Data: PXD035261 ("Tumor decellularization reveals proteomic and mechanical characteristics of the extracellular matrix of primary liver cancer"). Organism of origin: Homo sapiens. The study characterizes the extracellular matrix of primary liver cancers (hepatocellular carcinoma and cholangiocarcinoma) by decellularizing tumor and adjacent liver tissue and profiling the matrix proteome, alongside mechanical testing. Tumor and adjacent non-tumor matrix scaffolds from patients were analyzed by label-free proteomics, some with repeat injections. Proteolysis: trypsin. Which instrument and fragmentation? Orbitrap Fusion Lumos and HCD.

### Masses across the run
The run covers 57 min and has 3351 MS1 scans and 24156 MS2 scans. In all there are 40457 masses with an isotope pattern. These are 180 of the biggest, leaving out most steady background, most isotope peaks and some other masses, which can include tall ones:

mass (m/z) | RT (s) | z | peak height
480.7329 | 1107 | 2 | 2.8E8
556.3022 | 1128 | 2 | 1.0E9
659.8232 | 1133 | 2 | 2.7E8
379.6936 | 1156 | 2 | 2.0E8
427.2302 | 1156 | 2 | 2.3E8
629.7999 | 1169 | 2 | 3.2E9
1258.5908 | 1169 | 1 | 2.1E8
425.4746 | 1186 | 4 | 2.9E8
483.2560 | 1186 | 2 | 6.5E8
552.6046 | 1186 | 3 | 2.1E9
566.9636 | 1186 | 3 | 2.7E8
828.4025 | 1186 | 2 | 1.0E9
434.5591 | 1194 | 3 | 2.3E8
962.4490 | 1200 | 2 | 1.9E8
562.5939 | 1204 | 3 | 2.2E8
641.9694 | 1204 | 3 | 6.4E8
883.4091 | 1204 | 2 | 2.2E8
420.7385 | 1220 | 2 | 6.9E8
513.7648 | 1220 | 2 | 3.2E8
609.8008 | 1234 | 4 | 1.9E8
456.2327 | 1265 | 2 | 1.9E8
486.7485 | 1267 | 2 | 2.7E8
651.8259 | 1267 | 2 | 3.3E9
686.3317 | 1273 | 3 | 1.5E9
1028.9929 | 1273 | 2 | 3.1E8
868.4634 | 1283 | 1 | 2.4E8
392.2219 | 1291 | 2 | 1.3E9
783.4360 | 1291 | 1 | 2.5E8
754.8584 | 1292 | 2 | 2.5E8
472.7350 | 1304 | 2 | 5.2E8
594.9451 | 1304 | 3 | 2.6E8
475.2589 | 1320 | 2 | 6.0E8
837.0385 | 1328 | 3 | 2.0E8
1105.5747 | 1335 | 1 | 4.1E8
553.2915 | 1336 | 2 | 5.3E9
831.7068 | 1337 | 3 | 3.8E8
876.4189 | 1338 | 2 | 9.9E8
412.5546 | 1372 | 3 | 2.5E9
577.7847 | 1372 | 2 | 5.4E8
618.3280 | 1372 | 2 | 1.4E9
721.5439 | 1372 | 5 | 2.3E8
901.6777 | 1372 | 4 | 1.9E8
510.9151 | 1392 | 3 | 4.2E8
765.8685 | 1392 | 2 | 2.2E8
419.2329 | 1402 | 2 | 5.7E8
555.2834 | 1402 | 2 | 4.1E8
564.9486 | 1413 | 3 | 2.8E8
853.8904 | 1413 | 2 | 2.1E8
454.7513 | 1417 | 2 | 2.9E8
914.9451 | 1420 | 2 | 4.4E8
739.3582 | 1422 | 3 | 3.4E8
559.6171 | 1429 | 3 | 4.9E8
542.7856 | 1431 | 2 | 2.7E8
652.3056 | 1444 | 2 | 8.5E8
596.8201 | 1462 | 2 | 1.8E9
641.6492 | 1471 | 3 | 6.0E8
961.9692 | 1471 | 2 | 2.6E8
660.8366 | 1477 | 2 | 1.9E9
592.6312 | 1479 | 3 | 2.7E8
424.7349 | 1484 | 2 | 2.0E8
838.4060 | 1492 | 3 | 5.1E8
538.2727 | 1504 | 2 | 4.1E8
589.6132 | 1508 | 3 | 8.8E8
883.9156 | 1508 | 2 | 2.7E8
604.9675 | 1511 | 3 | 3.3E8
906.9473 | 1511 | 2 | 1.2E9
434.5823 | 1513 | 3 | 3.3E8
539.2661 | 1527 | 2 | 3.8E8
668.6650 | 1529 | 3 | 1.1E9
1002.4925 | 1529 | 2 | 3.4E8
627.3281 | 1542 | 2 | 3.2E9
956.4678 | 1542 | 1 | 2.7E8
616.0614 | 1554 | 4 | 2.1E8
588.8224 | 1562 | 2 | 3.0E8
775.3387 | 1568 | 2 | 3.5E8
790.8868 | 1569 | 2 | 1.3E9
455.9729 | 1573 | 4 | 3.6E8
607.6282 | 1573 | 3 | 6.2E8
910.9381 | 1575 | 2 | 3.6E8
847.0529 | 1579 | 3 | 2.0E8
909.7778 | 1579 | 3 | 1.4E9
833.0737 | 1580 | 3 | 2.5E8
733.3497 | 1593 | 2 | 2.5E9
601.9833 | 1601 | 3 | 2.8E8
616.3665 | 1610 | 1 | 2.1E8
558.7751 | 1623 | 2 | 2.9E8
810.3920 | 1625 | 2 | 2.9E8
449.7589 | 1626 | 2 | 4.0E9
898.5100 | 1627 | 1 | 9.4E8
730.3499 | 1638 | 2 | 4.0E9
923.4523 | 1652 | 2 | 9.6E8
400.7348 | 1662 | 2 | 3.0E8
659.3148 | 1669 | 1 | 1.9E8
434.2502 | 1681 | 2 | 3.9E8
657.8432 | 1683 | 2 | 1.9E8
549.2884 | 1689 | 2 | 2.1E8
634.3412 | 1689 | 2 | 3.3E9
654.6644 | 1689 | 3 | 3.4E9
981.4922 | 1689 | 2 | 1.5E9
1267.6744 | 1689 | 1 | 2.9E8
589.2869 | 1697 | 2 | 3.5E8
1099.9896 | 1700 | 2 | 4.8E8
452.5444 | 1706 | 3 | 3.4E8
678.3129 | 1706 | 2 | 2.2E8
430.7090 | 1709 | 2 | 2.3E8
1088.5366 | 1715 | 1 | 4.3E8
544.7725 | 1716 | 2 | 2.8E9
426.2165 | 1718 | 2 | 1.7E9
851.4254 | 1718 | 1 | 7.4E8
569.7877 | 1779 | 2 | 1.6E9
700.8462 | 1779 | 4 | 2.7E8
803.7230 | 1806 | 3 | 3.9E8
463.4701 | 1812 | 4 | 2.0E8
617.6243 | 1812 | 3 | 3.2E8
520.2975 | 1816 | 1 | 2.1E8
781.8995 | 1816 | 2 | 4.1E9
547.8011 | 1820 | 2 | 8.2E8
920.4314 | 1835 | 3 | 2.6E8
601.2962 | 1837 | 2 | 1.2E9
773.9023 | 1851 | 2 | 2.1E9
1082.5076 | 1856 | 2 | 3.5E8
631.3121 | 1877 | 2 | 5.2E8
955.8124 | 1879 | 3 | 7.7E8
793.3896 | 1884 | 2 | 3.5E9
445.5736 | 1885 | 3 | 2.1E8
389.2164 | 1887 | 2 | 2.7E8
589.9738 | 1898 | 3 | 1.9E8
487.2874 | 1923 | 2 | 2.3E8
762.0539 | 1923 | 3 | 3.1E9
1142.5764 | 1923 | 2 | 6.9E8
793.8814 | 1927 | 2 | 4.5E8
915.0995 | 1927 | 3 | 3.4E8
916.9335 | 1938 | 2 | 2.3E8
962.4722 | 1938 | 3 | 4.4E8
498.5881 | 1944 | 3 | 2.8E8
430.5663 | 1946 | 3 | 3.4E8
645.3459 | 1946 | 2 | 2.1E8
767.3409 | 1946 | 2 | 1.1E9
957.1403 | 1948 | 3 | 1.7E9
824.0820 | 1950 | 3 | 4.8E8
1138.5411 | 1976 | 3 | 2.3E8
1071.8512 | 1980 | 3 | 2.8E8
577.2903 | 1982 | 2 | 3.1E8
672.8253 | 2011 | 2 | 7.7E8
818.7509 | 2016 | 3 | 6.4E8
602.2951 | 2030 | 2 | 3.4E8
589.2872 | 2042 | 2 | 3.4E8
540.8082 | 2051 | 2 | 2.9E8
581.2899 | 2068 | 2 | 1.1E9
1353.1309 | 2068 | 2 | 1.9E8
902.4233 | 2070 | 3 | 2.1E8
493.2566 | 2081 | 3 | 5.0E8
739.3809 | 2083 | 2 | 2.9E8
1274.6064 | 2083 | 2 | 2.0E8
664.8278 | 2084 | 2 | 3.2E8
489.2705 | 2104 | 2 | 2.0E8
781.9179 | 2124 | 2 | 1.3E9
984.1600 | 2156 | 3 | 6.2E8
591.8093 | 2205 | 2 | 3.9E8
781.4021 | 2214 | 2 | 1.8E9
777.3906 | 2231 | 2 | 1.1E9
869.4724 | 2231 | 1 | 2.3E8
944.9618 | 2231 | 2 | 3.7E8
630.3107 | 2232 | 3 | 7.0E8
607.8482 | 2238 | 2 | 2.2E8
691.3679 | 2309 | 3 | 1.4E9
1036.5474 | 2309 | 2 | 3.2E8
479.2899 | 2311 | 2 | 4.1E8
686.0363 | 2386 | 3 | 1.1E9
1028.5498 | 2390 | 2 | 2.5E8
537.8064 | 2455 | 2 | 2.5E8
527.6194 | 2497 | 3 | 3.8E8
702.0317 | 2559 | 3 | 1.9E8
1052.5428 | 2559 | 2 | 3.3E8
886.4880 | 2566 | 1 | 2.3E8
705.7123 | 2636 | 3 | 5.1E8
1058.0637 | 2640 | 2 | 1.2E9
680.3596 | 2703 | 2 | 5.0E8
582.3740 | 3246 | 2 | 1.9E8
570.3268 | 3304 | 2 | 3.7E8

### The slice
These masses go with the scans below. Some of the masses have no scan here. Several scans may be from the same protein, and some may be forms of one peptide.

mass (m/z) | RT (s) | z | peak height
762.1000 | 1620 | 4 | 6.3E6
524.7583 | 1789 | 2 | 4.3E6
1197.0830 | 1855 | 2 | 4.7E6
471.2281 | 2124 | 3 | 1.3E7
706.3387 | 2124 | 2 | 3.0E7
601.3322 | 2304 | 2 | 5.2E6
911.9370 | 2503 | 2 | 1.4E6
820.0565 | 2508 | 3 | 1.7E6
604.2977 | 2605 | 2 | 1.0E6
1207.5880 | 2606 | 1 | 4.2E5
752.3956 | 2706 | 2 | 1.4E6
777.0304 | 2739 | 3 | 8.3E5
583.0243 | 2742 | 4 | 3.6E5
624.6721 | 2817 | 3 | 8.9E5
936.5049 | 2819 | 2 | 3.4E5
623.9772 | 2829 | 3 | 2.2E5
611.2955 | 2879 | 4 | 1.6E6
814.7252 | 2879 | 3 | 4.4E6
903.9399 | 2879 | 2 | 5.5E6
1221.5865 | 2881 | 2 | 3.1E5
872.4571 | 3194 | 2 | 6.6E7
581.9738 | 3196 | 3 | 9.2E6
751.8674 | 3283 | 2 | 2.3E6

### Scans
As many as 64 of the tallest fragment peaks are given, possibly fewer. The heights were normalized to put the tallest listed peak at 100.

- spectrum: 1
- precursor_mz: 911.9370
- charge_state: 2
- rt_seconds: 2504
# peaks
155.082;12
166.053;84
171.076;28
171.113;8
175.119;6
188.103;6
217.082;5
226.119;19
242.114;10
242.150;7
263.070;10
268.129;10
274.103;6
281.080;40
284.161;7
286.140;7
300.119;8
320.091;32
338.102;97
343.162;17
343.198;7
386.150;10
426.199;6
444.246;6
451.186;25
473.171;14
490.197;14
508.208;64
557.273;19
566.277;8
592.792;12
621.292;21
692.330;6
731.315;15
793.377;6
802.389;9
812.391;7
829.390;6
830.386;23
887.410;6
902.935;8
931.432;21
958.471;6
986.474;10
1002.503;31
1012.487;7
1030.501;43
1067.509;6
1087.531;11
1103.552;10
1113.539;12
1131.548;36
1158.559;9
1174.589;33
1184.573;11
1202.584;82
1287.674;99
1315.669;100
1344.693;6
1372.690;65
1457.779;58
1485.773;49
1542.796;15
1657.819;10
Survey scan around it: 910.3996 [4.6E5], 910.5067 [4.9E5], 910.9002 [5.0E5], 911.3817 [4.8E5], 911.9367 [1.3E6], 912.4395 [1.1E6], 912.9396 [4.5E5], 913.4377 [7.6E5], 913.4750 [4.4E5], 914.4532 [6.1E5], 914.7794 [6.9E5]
Top hit: ALC[+57.0215]DRDVTVTAIGIGDM[+15.9949] (firm)
Annotation: 166.053 (y1), 171.113 (int IG), 217.082 (y2-CH4SO), 242.150 (int AIG), 263.070 (y2-H2O), 274.103 (y3-CH4SO), 281.080 (y2), 286.140 (int IGD), 320.091 (y3-H2O), 338.102 (y3), 343.162 (int GIGD), 343.198 (int TAIG), 451.186 (y4), 490.197 (y5-H2O), 508.208 (y5), 557.273 (b10-H2O++), 566.277 (b10++), 592.792 (b11-H2O++), 621.292 (y6), 692.330 (y7), 731.315 (b6), 793.377 (y8), 802.389 (a7), 830.386 (b7), 902.935 (parent-H2O++), 931.432 (b8), 1002.503 (a9), 1012.487 (b9-H2O), 1030.501 (b9), 1103.552 (a10), 1113.539 (b10-H2O), 1131.548 (b10), 1174.589 (a11), 1184.573 (b11-H2O), 1202.584 (b11), 1287.674 (a12), 1315.669 (b12), 1344.693 (a13), 1372.690 (b13), 1457.779 (a14), 1485.773 (b14), 1542.796 (b15), 1657.819 (b16)

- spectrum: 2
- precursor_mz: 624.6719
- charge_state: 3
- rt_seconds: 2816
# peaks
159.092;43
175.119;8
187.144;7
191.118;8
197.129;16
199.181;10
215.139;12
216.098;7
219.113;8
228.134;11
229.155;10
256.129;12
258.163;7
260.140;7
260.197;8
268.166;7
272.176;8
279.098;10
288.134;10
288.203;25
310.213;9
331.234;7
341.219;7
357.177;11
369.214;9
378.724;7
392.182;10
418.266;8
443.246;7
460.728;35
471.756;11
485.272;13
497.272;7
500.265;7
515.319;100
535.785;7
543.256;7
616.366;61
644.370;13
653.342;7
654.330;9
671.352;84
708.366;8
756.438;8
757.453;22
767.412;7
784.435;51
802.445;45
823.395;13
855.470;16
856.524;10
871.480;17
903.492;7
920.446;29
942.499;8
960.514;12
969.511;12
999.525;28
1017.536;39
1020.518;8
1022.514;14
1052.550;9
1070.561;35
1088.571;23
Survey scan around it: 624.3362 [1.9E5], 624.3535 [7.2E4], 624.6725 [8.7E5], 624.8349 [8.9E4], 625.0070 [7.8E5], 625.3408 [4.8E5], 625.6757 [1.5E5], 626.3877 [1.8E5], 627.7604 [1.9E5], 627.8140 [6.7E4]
Top hit: KNLEWIAGGTWTPSALK (firm)
Annotation: 159.092 (W immonium), 216.098 (int GGT), 228.134 (int NL), 256.129 (int PSA), 258.163 (y5++), 260.140 (int TW-CO), 260.197 (y2), 288.134 (int TW), 331.234 (y3), 357.177 (int NLE), 369.214 (int PSAL), 418.266 (y4), 443.246 (y8-H2O++), 471.756 (y9-H2O++), 485.272 (b4), 500.265 (y10-H2O++), 515.319 (y5), 535.785 (b10++), 543.256 (int NLEW), 616.366 (y6), 653.342 (b5-H2O), 654.330 (b5-NH3), 671.352 (b5), 756.438 (a6), 767.412 (b6-NH3), 784.435 (b6), 802.445 (y7), 855.470 (b7), 903.492 (y8), 942.499 (y9-H2O), 960.514 (y9), 969.511 (b9), 999.525 (y10-H2O), 1017.536 (y10), 1052.550 (b10-H2O), 1070.561 (b10), 1088.571 (y11)

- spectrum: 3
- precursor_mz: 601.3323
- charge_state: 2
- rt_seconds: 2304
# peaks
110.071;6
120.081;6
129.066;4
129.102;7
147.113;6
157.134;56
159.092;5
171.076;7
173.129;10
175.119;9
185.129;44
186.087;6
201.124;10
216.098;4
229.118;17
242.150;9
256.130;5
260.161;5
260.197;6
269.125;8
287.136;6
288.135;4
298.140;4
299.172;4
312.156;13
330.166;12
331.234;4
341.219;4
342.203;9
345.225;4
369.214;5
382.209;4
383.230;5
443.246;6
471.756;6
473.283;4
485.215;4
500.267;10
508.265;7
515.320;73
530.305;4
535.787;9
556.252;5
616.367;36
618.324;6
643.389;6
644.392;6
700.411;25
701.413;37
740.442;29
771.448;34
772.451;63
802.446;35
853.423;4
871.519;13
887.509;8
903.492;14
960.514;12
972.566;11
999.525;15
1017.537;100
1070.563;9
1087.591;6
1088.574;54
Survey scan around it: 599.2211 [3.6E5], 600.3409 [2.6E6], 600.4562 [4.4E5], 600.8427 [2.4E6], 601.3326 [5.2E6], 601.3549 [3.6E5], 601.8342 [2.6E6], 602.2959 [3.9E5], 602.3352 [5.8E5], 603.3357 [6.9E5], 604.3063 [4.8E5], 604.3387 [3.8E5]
Against scan 2, this peptide measures about 670.34 Da lighter. The peaks in common include that scan's y3, y5, y6, y7, y8, y9, y10 and y11. Moved by the same mass: that scan's b7 to 185.129 (b2 here), b9 to 299.172 (b4 here).
Top hit: IAGGTWTPSALK (firm)
Annotation: 129.066 (int AG), 129.102 (y1-H2O), 147.113 (y1), 157.134 (a2), 159.092 (W immonium), 185.129 (b2), 186.087 (int AGG), 216.098 (int GGT), 242.150 (b3), 256.130 (int PSA), 260.197 (y2), 287.136 (int AGGT), 288.135 (int TW), 299.172 (b4), 331.234 (y3), 369.214 (int PSAL), 382.209 (b5-H2O), 443.246 (y8-H2O++), 471.756 (y9-H2O++), 500.267 (y10-H2O++), 515.320 (y5), 535.787 (y11-H2O++), 616.367 (y6), 802.446 (y7), 853.423 (b9-H2O), 903.492 (y8), 960.514 (y9), 999.525 (y10-H2O), 1017.537 (y10), 1070.563 (y11-H2O), 1088.574 (y11)

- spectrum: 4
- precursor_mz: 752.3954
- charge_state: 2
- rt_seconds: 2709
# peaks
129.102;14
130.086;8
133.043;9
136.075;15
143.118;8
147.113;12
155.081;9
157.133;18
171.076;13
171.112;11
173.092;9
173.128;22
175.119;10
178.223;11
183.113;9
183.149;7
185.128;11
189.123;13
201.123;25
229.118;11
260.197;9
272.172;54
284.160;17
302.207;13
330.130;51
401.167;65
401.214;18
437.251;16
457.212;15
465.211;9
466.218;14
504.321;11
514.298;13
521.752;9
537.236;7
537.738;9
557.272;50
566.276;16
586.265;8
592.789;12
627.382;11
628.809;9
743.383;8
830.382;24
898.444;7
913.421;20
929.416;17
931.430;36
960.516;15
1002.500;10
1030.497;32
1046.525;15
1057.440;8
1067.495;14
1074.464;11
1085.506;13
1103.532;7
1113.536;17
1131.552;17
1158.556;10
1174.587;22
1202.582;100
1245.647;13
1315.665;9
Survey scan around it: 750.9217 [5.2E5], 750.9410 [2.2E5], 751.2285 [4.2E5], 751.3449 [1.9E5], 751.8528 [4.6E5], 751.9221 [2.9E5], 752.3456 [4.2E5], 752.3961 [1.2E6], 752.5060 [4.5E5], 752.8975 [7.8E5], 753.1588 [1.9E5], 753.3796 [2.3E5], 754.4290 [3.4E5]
Relative to scan 1, this peptide measures about 319.08 Da lighter. The peaks in common include scan 1's b7, b8, b9, b10, b10++, b11 and b12. Shifted by that mass: scan 1's y5 to 189.123 (y2 here), y6 to 302.207 (y3 here).
Top hit: ALC[+57.0215]DRDVTVTAIGI (firm)
Annotation: 133.043 (C(cam) immonium), 157.133 (a2), 171.112 (y2-H2O), 185.128 (b2), 189.123 (y2), 302.207 (y3), 457.212 (b8-H2O++), 466.218 (b8++), 557.272 (b10-H2O++), 566.276 (b10++), 592.789 (b11-H2O++), 743.383 (parent-H2O++), 830.382 (b7), 913.421 (b8-H2O), 931.430 (b8), 1002.500 (a9), 1030.497 (b9), 1113.536 (b10-H2O), 1131.552 (b10), 1174.587 (a11), 1202.582 (b11), 1315.665 (b12)

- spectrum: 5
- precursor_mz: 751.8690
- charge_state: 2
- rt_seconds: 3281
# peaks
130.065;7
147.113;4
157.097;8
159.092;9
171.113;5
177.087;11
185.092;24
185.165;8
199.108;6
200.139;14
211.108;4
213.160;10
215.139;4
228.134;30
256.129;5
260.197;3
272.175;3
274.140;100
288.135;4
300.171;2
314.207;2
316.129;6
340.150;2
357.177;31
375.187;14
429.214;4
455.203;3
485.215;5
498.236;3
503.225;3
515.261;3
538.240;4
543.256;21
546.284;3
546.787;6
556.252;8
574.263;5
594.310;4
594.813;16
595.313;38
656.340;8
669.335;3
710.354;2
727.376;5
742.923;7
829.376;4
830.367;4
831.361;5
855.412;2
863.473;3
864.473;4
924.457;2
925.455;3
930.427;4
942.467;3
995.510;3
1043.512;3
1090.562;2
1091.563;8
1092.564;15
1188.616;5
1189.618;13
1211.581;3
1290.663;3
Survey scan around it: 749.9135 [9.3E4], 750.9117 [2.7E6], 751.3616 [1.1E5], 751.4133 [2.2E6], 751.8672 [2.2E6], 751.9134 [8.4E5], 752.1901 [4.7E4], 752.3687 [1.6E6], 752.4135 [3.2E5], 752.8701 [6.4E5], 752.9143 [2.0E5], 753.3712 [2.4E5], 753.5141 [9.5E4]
Top hit: NLEWIAGGTWTPSA (firm)
Annotation: 157.097 (int PS-CO), 159.092 (W immonium), 171.113 (int TP-CO), 177.087 (y2), 185.092 (int PS), 199.108 (int TP), 200.139 (a2), 211.108 (b2-NH3), 228.134 (b2), 256.129 (y3-H2O), 272.175 (int WI-CO), 274.140 (y3), 288.135 (int TW), 300.171 (int WI), 316.129 (int EW), 340.150 (b3-NH3), 357.177 (b3), 375.187 (y4), 429.214 (int LEW), 515.261 (a4), 543.256 (b4), 656.340 (b5), 710.354 (b6-NH3), 727.376 (b6), 829.376 (y9-H2O), 924.457 (b9-H2O), 942.467 (b9), 1211.581 (b11-H2O)

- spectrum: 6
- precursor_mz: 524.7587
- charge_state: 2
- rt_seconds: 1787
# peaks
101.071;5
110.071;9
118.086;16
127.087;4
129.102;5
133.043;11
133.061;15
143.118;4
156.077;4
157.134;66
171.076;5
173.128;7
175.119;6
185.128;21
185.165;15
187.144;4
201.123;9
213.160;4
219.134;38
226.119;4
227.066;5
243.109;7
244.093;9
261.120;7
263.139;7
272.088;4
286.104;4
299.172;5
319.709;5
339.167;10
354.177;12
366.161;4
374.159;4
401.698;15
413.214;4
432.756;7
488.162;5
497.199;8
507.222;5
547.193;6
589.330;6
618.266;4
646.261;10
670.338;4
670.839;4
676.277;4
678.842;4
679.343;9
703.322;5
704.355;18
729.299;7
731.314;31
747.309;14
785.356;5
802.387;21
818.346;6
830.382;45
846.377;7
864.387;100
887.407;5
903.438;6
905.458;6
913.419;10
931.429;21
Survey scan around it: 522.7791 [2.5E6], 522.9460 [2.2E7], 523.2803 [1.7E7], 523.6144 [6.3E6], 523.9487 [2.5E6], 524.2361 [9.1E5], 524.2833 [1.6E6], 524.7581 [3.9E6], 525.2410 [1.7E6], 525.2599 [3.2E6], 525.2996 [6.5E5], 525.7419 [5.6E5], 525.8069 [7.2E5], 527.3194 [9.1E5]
Compared with scan 4, the neutral mass is about 455.27 Da lighter. The peaks in common include scan 4's b2, b7 and b8.
Top hit: ALC[+57.0215]DRDVTV (firm)
Annotation: 118.086 (y1), 133.043 (C(cam) immonium), 157.134 (a2), 185.128 (b2), 201.123 (y2-H2O), 219.134 (y2), 366.161 (b6++), 547.193 (int C[+57.0215]DRD), 589.330 (y5), 703.322 (a6), 704.355 (y6), 731.314 (b6), 802.387 (a7), 830.382 (b7), 846.377 (y7-H2O), 864.387 (y7), 903.438 (a8), 913.419 (b8-H2O), 931.429 (b8)

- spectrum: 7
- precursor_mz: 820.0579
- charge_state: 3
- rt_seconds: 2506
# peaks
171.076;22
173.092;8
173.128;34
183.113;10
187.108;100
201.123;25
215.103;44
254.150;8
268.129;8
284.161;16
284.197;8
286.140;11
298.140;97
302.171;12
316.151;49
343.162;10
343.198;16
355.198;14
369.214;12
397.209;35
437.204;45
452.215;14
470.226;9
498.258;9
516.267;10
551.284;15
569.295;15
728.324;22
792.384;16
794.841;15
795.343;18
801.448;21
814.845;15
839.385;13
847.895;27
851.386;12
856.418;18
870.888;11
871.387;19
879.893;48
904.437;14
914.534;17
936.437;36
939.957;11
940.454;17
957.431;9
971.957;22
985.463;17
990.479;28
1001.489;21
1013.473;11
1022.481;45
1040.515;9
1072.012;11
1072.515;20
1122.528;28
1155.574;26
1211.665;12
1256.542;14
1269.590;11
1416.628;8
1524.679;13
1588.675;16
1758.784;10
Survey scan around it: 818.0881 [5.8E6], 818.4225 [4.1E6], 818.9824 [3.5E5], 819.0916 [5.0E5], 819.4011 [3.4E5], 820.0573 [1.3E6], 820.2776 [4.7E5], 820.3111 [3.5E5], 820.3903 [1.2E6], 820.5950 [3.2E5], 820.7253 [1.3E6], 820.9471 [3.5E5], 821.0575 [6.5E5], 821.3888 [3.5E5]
Top hit: DVTVTAIGIGDM[+15.9949]FHEKHESENL (firm)
Annotation: 173.092 (int TA), 173.128 (int VT-CO), 183.113 (int VT-H2O), 187.108 (a2), 201.123 (int VT), 215.103 (b2), 284.161 (int TVT-H2O), 284.197 (int IGI), 286.140 (int IGD), 298.140 (b3-H2O), 302.171 (int TVT), 316.151 (b3), 343.162 (int GIGD), 343.198 (int TAIG), 397.209 (b4-H2O), 498.258 (b5-H2O), 516.267 (b5), 569.295 (b6-H2O), 728.324 (y6), 794.841 (y13++), 795.343 (y13++ isotope), 839.385 (y7-NH3), 847.895 (y15-CH4SO++), 851.386 (y14++), 856.418 (y7), 870.888 (y15-H2O++), 871.387 (y15-NH3++), 879.893 (y15++), 904.437 (y16-CH4SO++), 936.437 (y16++), 939.957 (y17-CH4SO++), 940.454 (y17-CH4SO++ isotope), 971.957 (y17++), 985.463 (y8), 990.479 (y18-CH4SO++), 1013.473 (y18-H2O++), 1022.481 (y18++), 1072.012 (y19++), 1072.515 (y19++ isotope), 1122.528 (y9), 1269.590 (y10), 1416.628 (y11), 1524.679 (y13-CH4SO), 1588.675 (y13), 1758.784 (y15)

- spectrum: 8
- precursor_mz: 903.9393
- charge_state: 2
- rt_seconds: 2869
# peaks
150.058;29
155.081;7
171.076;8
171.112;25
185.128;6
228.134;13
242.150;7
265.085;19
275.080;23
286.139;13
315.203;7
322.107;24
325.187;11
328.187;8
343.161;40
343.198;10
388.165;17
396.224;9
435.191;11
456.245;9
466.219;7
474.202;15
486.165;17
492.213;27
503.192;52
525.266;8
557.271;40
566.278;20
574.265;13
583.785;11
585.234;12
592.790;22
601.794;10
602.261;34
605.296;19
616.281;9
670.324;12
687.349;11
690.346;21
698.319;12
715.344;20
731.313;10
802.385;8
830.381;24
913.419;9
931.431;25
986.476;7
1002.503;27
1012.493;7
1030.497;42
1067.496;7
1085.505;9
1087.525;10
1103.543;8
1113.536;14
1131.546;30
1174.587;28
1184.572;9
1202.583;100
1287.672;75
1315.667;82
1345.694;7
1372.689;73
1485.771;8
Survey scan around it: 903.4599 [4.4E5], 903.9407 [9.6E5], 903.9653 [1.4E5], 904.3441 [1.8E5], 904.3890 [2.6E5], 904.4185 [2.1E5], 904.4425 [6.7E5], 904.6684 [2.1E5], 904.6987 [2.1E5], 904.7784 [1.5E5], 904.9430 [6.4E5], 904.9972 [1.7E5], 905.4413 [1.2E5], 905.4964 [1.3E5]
Against scan 1, the neutral mass is about 16.00 Da lighter. The peaks in common include that scan's b8, b9, b10, b10++, b11, b12, b13 and b14. Shifted by that mass: scan 1's y1 to 150.058, y2 to 265.085, y3 to 322.107, y4 to 435.191, y5 to 492.213.
Top hit: ALC[+57.0215]DRDVTVTAIGIGDM (firm)
Annotation: 150.058 (y1), 171.112 (int IG), 185.128 (b2), 228.134 (int GIG), 242.150 (int AIG), 265.085 (y2), 286.139 (int IGD), 322.107 (y3), 343.161 (int GIGD), 343.198 (int TAIG), 435.191 (y4), 466.219 (b8++), 474.202 (y5-H2O), 492.213 (y5), 557.271 (b10-H2O++), 566.278 (b10++), 592.790 (b11-H2O++), 601.794 (b11++), 605.296 (y6), 616.281 (b5), 731.313 (b6), 802.385 (a7), 830.381 (b7), 913.419 (b8-H2O), 931.431 (b8), 1002.503 (a9), 1012.493 (b9-H2O), 1030.497 (b9), 1103.543 (a10), 1113.536 (b10-H2O), 1131.546 (b10), 1174.587 (a11), 1184.572 (b11-H2O), 1202.583 (b11), 1287.672 (a12), 1315.667 (b12), 1372.689 (b13), 1485.771 (b14)

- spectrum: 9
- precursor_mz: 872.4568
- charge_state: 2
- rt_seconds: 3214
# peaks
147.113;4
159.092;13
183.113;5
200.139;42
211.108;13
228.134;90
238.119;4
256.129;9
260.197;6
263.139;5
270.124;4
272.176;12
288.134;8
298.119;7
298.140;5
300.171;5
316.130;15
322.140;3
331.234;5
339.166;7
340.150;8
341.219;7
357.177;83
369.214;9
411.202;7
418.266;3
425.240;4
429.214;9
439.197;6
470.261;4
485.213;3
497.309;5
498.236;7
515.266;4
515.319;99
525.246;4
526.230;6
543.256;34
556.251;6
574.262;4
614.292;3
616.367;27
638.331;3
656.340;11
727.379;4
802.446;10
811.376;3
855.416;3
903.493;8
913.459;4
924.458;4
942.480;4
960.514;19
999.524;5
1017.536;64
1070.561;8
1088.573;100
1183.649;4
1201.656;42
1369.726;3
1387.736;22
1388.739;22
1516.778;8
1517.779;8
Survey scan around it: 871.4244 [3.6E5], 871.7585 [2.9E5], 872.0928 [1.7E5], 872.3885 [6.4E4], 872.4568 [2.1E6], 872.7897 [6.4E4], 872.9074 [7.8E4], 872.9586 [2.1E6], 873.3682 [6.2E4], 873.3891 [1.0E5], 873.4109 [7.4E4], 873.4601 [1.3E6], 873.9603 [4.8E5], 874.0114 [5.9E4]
Relative to scan 2, this peptide measures about 128.09 Da lighter. The peaks in common include scan 2's y4, y5, y6, y7, y8, y9, y10 and y11. Shifted by that mass: that scan's b4 to 357.177 (b3 here), b5 to 543.256 (b4 here), b6 to 656.340 (b5 here), b7 to 727.379 (b6 here).
Top hit: NLEWIAGGTWTPSALK (firm)
Annotation: 147.113 (y1), 159.092 (W immonium), 200.139 (a2), 211.108 (b2-NH3), 228.134 (b2), 238.119 (int PSA-H2O), 256.129 (int PSA), 260.197 (y2), 270.124 (int TW-H2O), 272.176 (int WI-CO), 288.134 (int TW), 298.119 (int EW-H2O), 300.171 (int WI), 316.130 (int EW), 331.234 (y3), 339.166 (b3-H2O), 340.150 (b3-NH3), 357.177 (b3), 369.214 (int PSAL), 411.202 (int LEW-H2O), 418.266 (y4), 429.214 (int LEW), 497.309 (y5-H2O), 515.319 (y5), 525.246 (b4-H2O), 526.230 (b4-NH3), 543.256 (b4), 616.367 (y6), 638.331 (b5-H2O), 656.340 (b5), 727.379 (b6), 802.446 (y7), 903.493 (y8), 924.458 (b9-H2O), 960.514 (y9), 999.524 (y10-H2O), 1017.536 (y10), 1070.561 (y11-H2O), 1088.573 (y11), 1183.649 (y12-H2O), 1201.656 (y12), 1369.726 (y13-H2O), 1387.736 (y13), 1388.739 (y13 isotope), 1516.778 (y14), 1517.779 (y14 isotope)

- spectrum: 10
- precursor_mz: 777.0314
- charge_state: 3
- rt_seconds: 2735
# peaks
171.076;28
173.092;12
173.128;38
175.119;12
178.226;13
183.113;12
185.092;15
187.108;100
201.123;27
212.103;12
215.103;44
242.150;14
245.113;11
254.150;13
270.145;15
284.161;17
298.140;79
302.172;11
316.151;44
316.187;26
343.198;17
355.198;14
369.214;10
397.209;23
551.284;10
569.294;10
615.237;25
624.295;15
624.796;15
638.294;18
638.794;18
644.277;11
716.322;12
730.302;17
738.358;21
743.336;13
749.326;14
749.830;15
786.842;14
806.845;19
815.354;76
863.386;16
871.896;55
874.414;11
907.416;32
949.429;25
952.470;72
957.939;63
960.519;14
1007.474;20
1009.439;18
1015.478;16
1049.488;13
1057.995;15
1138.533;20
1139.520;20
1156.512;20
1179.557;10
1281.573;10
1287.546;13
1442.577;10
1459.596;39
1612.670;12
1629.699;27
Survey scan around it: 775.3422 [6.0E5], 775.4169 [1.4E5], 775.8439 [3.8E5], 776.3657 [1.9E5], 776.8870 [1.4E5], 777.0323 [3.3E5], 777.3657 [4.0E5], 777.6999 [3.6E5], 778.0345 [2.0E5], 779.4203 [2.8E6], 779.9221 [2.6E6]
Compared with scan 7, this peptide measures about 129.08 Da lighter. Recurring here: scan 7's b2 and b3. Shifted by that mass, divided by the ion's charge: that scan's y11 to 1287.546 (y10 here), y13 to 1459.596 (y12 here), y13++ to 730.302 (y12++ here), y14++ to 786.842 (y13++ here), y15 to 1629.699 (y14 here).
Top hit: DVTVTAIGIGDMFHEKHESEN (firm)
Annotation: 173.092 (int TA), 173.128 (int VT-CO), 183.113 (int VT-H2O), 187.108 (a2), 201.123 (int VT), 215.103 (b2), 242.150 (int AIG), 284.161 (int TVT-H2O), 298.140 (b3-H2O), 302.172 (int TVT), 316.151 (b3), 343.198 (int TAIG), 397.209 (b4-H2O), 569.294 (b6-H2O), 615.237 (y5), 644.277 (y10++), 730.302 (y12++), 743.336 (y6), 786.842 (y13++), 806.845 (y14-NH3++), 815.354 (y14++), 863.386 (y15-NH3++), 871.896 (y15++), 907.416 (y16++), 949.429 (y17-NH3++), 957.939 (y17++), 1007.474 (y18++), 1009.439 (y8), 1049.488 (y19-NH3++), 1057.995 (y19++), 1156.512 (y9), 1287.546 (y10), 1442.577 (y12-NH3), 1459.596 (y12), 1612.670 (y14-NH3), 1629.699 (y14)

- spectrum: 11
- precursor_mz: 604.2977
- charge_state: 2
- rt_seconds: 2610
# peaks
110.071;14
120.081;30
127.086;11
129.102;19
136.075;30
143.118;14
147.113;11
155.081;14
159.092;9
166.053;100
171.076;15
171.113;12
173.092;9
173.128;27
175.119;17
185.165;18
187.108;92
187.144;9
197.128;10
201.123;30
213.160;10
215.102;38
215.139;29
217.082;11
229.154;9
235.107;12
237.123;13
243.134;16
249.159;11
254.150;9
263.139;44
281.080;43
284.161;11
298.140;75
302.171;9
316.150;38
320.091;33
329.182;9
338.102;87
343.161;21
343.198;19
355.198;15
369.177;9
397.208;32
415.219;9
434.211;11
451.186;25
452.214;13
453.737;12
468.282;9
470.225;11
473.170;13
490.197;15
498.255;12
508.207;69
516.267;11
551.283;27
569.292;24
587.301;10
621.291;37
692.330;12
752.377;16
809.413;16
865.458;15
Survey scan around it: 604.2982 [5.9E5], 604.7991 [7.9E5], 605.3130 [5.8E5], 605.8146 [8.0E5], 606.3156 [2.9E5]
Relative to scan 1, the neutral mass is about 615.28 Da lighter. Shared peaks include scan 1's y1, y2, y3, y4, y5, y6 and y7. Moved by the same mass: scan 1's b7 to 215.102 (b2 here), b8 to 316.150 (b3 here), b9 to 415.219 (b4 here), b10 to 516.267 (b5 here), b11 to 587.301 (b6 here).
Top hit: DVTVTAIGIGDM[+15.9949] (firm)
Annotation: 143.118 (int IG-CO), 155.081 (int TA-H2O), 166.053 (y1), 171.113 (int IG), 173.092 (int TA), 173.128 (int VT-CO), 187.108 (a2), 201.123 (int VT), 215.102 (b2), 217.082 (y2-CH4SO), 281.080 (y2), 284.161 (int TVT-H2O), 298.140 (b3-H2O), 302.171 (int TVT), 316.150 (b3), 320.091 (y3-H2O), 338.102 (y3), 343.161 (int GIGD), 343.198 (int TAIG), 397.208 (b4-H2O), 415.219 (b4), 451.186 (y4), 490.197 (y5-H2O), 498.255 (b5-H2O), 508.207 (y5), 516.267 (b5), 569.292 (b6-H2O), 587.301 (b6), 621.291 (y6), 692.330 (y7)

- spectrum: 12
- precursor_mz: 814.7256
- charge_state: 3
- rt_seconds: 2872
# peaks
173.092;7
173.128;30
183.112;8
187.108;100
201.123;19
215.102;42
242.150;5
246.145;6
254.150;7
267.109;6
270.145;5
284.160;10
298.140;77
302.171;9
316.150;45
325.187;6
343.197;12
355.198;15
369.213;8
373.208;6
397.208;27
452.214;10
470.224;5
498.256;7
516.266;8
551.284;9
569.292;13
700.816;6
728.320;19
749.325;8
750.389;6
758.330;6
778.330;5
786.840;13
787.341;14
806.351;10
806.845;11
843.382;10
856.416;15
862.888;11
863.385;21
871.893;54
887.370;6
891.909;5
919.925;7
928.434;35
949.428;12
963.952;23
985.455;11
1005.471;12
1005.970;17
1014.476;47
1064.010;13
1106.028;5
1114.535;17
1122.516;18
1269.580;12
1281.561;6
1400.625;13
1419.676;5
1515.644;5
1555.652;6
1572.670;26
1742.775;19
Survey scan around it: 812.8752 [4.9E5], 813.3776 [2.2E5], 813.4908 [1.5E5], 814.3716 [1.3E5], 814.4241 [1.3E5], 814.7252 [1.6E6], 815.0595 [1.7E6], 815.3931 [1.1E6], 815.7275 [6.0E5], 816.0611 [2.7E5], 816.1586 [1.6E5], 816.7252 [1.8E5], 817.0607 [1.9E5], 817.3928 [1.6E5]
Relative to scan 7, this peptide measures about 16.00 Da lighter. Shared peaks include that scan's b2, b3, b5, y6, y7, y8, y9 and y10. Moved by the same mass, divided by the ion's charge: that scan's y11 to 1400.625, y13 to 1572.670, y13++ to 786.840, y14++ to 843.382, y15 to 1742.775.
Top hit: DVTVTAIGIGDMFHEKHESENL (firm)
Annotation: 173.092 (int TA), 173.128 (int VT-CO), 183.112 (int VT-H2O), 187.108 (a2), 201.123 (int VT), 215.102 (b2), 242.150 (int AIG), 246.145 (y2), 267.109 (int HE), 284.160 (int TVT-H2O), 298.140 (b3-H2O), 302.171 (int TVT), 316.150 (b3), 343.197 (int TAIG), 373.208 (int TVTA), 397.208 (b4-H2O), 498.256 (b5-H2O), 516.266 (b5), 569.292 (b6-H2O), 700.816 (y11++), 728.320 (y6), 749.325 (y12-H2O++), 758.330 (y12++), 778.330 (y13-NH3++), 786.840 (y13++), 787.341 (y13++ isotope), 843.382 (y14++), 856.416 (y7), 862.888 (y15-H2O++), 863.385 (y15-NH3++), 871.893 (y15++), 919.925 (y16-NH3++), 928.434 (y16++), 963.952 (y17++), 985.455 (y8), 1005.471 (y18-H2O++), 1005.970 (y18-NH3++), 1014.476 (y18++), 1064.010 (y19++), 1106.028 (y20-NH3++), 1114.535 (y20++), 1122.516 (y9), 1269.580 (y10), 1400.625 (y11), 1515.644 (y12), 1555.652 (y13-NH3), 1572.670 (y13), 1742.775 (y15)

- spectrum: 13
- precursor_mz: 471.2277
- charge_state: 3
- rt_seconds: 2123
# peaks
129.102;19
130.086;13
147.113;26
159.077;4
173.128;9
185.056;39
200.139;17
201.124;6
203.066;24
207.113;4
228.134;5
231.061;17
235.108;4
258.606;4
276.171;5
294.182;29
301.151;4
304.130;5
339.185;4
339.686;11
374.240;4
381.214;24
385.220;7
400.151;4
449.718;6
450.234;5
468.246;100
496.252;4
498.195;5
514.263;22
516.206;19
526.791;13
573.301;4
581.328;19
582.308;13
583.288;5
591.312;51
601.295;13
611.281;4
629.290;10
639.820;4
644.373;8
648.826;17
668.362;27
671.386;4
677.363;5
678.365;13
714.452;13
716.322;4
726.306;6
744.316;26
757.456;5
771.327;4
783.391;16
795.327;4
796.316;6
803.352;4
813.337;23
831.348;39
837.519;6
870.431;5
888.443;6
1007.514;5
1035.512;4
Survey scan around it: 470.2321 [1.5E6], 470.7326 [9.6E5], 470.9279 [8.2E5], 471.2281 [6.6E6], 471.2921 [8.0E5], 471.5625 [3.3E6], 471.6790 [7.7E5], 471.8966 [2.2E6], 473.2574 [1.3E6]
Top hit: DDERIDSLSSFK (firm)
Annotation: 129.102 (y1-H2O), 130.086 (y1-NH3), 147.113 (y1), 173.128 (int SL-CO), 201.124 (int SL), 203.066 (a2), 207.113 (int SF-CO), 231.061 (b2), 235.108 (int SF), 258.606 (b4++), 276.171 (y2-H2O), 294.182 (y2), 381.214 (y3), 385.220 (int RID), 450.234 (y4-H2O), 468.246 (y4), 498.195 (b4-H2O), 514.263 (int DERI), 516.206 (b4), 526.791 (y9++), 581.328 (y5), 582.308 (y10-H2O++), 591.312 (y10++), 601.295 (a5), 611.281 (b5-H2O), 629.290 (b5), 639.820 (y11-H2O++), 648.826 (y11++), 668.362 (y6), 716.322 (a6), 726.306 (b6-H2O), 744.316 (b6), 783.391 (y7), 803.352 (a7), 813.337 (b7-H2O), 831.348 (b7)

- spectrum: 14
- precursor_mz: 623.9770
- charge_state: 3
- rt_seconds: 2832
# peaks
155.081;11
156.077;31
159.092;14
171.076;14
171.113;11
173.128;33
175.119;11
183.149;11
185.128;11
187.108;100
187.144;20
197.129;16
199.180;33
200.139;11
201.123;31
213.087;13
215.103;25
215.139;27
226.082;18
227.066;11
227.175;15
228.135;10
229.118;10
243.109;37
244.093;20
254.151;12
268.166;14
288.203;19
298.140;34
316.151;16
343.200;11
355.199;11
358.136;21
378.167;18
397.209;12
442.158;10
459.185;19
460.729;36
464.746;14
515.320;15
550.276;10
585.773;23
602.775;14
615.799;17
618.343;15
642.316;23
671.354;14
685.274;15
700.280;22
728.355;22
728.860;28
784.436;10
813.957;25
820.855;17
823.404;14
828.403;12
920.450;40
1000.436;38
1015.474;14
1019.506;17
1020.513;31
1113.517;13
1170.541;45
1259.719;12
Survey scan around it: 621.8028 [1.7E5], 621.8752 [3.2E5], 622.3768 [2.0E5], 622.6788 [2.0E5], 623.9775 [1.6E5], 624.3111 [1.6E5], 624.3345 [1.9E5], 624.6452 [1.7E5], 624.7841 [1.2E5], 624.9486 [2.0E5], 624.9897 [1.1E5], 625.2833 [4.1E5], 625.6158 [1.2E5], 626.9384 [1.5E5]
Compared with scan 10, this peptide measures about 459.16 Da lighter. Recurring here: scan 10's b2 and b3. Moved by the same mass, divided by the ion's charge: that scan's y5 to 156.077 (y1 here), y8 to 550.276 (y4 here), y12 to 1000.436 (y8 here), y14 to 1170.541 (y10 here), y14++ to 585.773 (y10++ here).
Top hit: DVTVTAIGIGDMFHEKH (firm)
Annotation: 156.077 (y1), 187.108 (a2), 215.103 (b2), 228.135 (int GIG), 298.140 (b3-H2O), 316.151 (b3), 343.200 (int TAIG), 397.209 (b4-H2O), 550.276 (y4), 585.773 (y10++), 642.316 (y11++), 728.355 (y13++), 728.860 (y13++ isotope), 1000.436 (y8), 1113.517 (y9), 1170.541 (y10)

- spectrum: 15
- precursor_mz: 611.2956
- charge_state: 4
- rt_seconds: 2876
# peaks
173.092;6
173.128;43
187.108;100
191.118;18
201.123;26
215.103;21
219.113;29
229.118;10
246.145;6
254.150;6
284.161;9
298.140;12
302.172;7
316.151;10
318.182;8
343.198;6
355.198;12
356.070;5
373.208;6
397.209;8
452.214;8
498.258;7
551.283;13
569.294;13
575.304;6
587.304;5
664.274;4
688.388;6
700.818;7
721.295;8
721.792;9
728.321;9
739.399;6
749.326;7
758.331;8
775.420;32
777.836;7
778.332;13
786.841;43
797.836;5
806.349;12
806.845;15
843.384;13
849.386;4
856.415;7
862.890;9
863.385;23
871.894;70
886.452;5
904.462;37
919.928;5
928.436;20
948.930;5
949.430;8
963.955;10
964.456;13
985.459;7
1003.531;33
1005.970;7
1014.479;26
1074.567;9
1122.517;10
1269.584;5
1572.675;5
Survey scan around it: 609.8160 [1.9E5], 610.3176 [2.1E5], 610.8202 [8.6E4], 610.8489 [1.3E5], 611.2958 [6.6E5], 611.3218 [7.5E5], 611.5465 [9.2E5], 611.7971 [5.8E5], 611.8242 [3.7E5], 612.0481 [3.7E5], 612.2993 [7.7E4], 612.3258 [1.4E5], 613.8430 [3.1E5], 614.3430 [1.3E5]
Same neutral mass as scan 12, at another charge and at about the same time. The peaks in common include that scan's y12++, y13, y13++, y14++, y15++, y16++, y17++ and y18++.
Top hit: DVTVTAIGIGDMFHEKHESENL (firm)
Annotation: 173.092 (int TA), 173.128 (int VT-CO), 187.108 (a2), 201.123 (int VT), 215.103 (b2), 229.118 (y2-NH3), 246.145 (y2), 284.161 (int TVT-H2O), 298.140 (b3-H2O), 302.172 (int TVT), 316.151 (b3), 343.198 (int TAIG), 373.208 (int TVTA), 397.209 (b4-H2O), 498.258 (b5-H2O), 569.294 (b6-H2O), 587.304 (b6), 700.818 (y11++), 728.321 (y6), 739.399 (b8-H2O), 749.326 (y12-H2O++), 758.331 (y12++), 777.836 (y13-H2O++), 778.332 (y13-NH3++), 786.841 (y13++), 843.384 (y14++), 856.415 (y7), 862.890 (y15-H2O++), 863.385 (y15-NH3++), 871.894 (y15++), 919.928 (y16-NH3++), 928.436 (y16++), 963.955 (y17++), 964.456 (y17++ isotope), 985.459 (y8), 1005.970 (y18-NH3++), 1014.479 (y18++), 1122.517 (y9), 1269.584 (y10), 1572.675 (y13)

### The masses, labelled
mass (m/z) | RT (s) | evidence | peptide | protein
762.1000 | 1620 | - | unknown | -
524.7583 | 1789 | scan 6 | ALC[+57.0215]DRDVTV | COL6A2
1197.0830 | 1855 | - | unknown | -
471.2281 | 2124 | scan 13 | DDERIDSLSSFK | COL6A2
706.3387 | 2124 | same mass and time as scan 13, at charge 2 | DDERIDSLSSFK | COL6A2
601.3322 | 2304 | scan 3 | IAGGTWTPSALK | COL6A2
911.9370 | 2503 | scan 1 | ALC[+57.0215]DRDVTVTAIGIGDM[+15.9949] | COL6A2
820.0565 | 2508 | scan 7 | DVTVTAIGIGDM[+15.9949]FHEKHESENL | COL6A2
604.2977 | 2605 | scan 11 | DVTVTAIGIGDM[+15.9949] | COL6A2
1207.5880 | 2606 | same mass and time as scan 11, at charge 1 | DVTVTAIGIGDM[+15.9949] | COL6A2
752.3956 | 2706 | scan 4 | ALC[+57.0215]DRDVTVTAIGI | COL6A2
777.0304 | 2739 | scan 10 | DVTVTAIGIGDMFHEKHESEN | COL6A2
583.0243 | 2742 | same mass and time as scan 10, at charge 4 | DVTVTAIGIGDMFHEKHESEN | COL6A2
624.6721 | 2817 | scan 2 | KNLEWIAGGTWTPSALK | COL6A2
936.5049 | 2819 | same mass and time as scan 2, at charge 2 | KNLEWIAGGTWTPSALK | COL6A2
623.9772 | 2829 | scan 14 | DVTVTAIGIGDMFHEKH | COL6A2
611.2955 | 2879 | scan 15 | DVTVTAIGIGDMFHEKHESENL | COL6A2
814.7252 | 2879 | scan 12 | DVTVTAIGIGDMFHEKHESENL | COL6A2
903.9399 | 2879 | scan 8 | ALC[+57.0215]DRDVTVTAIGIGDM | COL6A2
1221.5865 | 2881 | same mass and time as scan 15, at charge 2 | DVTVTAIGIGDMFHEKHESENL | COL6A2
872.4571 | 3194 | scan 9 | NLEWIAGGTWTPSALK | COL6A2
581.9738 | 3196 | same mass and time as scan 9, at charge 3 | NLEWIAGGTWTPSALK | COL6A2
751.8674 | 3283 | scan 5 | NLEWIAGGTWTPSA | COL6A2

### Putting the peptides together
- Scans 1, 2, 3, 4, 5, 6, 7, 8, 9, 10, 11, 12, 13, 14 and 15: 12 peptides of Collagen alpha-2(VI) chain (COL6A2, P12110). These scans cover residues 677-688, 692-708 and 746-772 of its 1019 residues.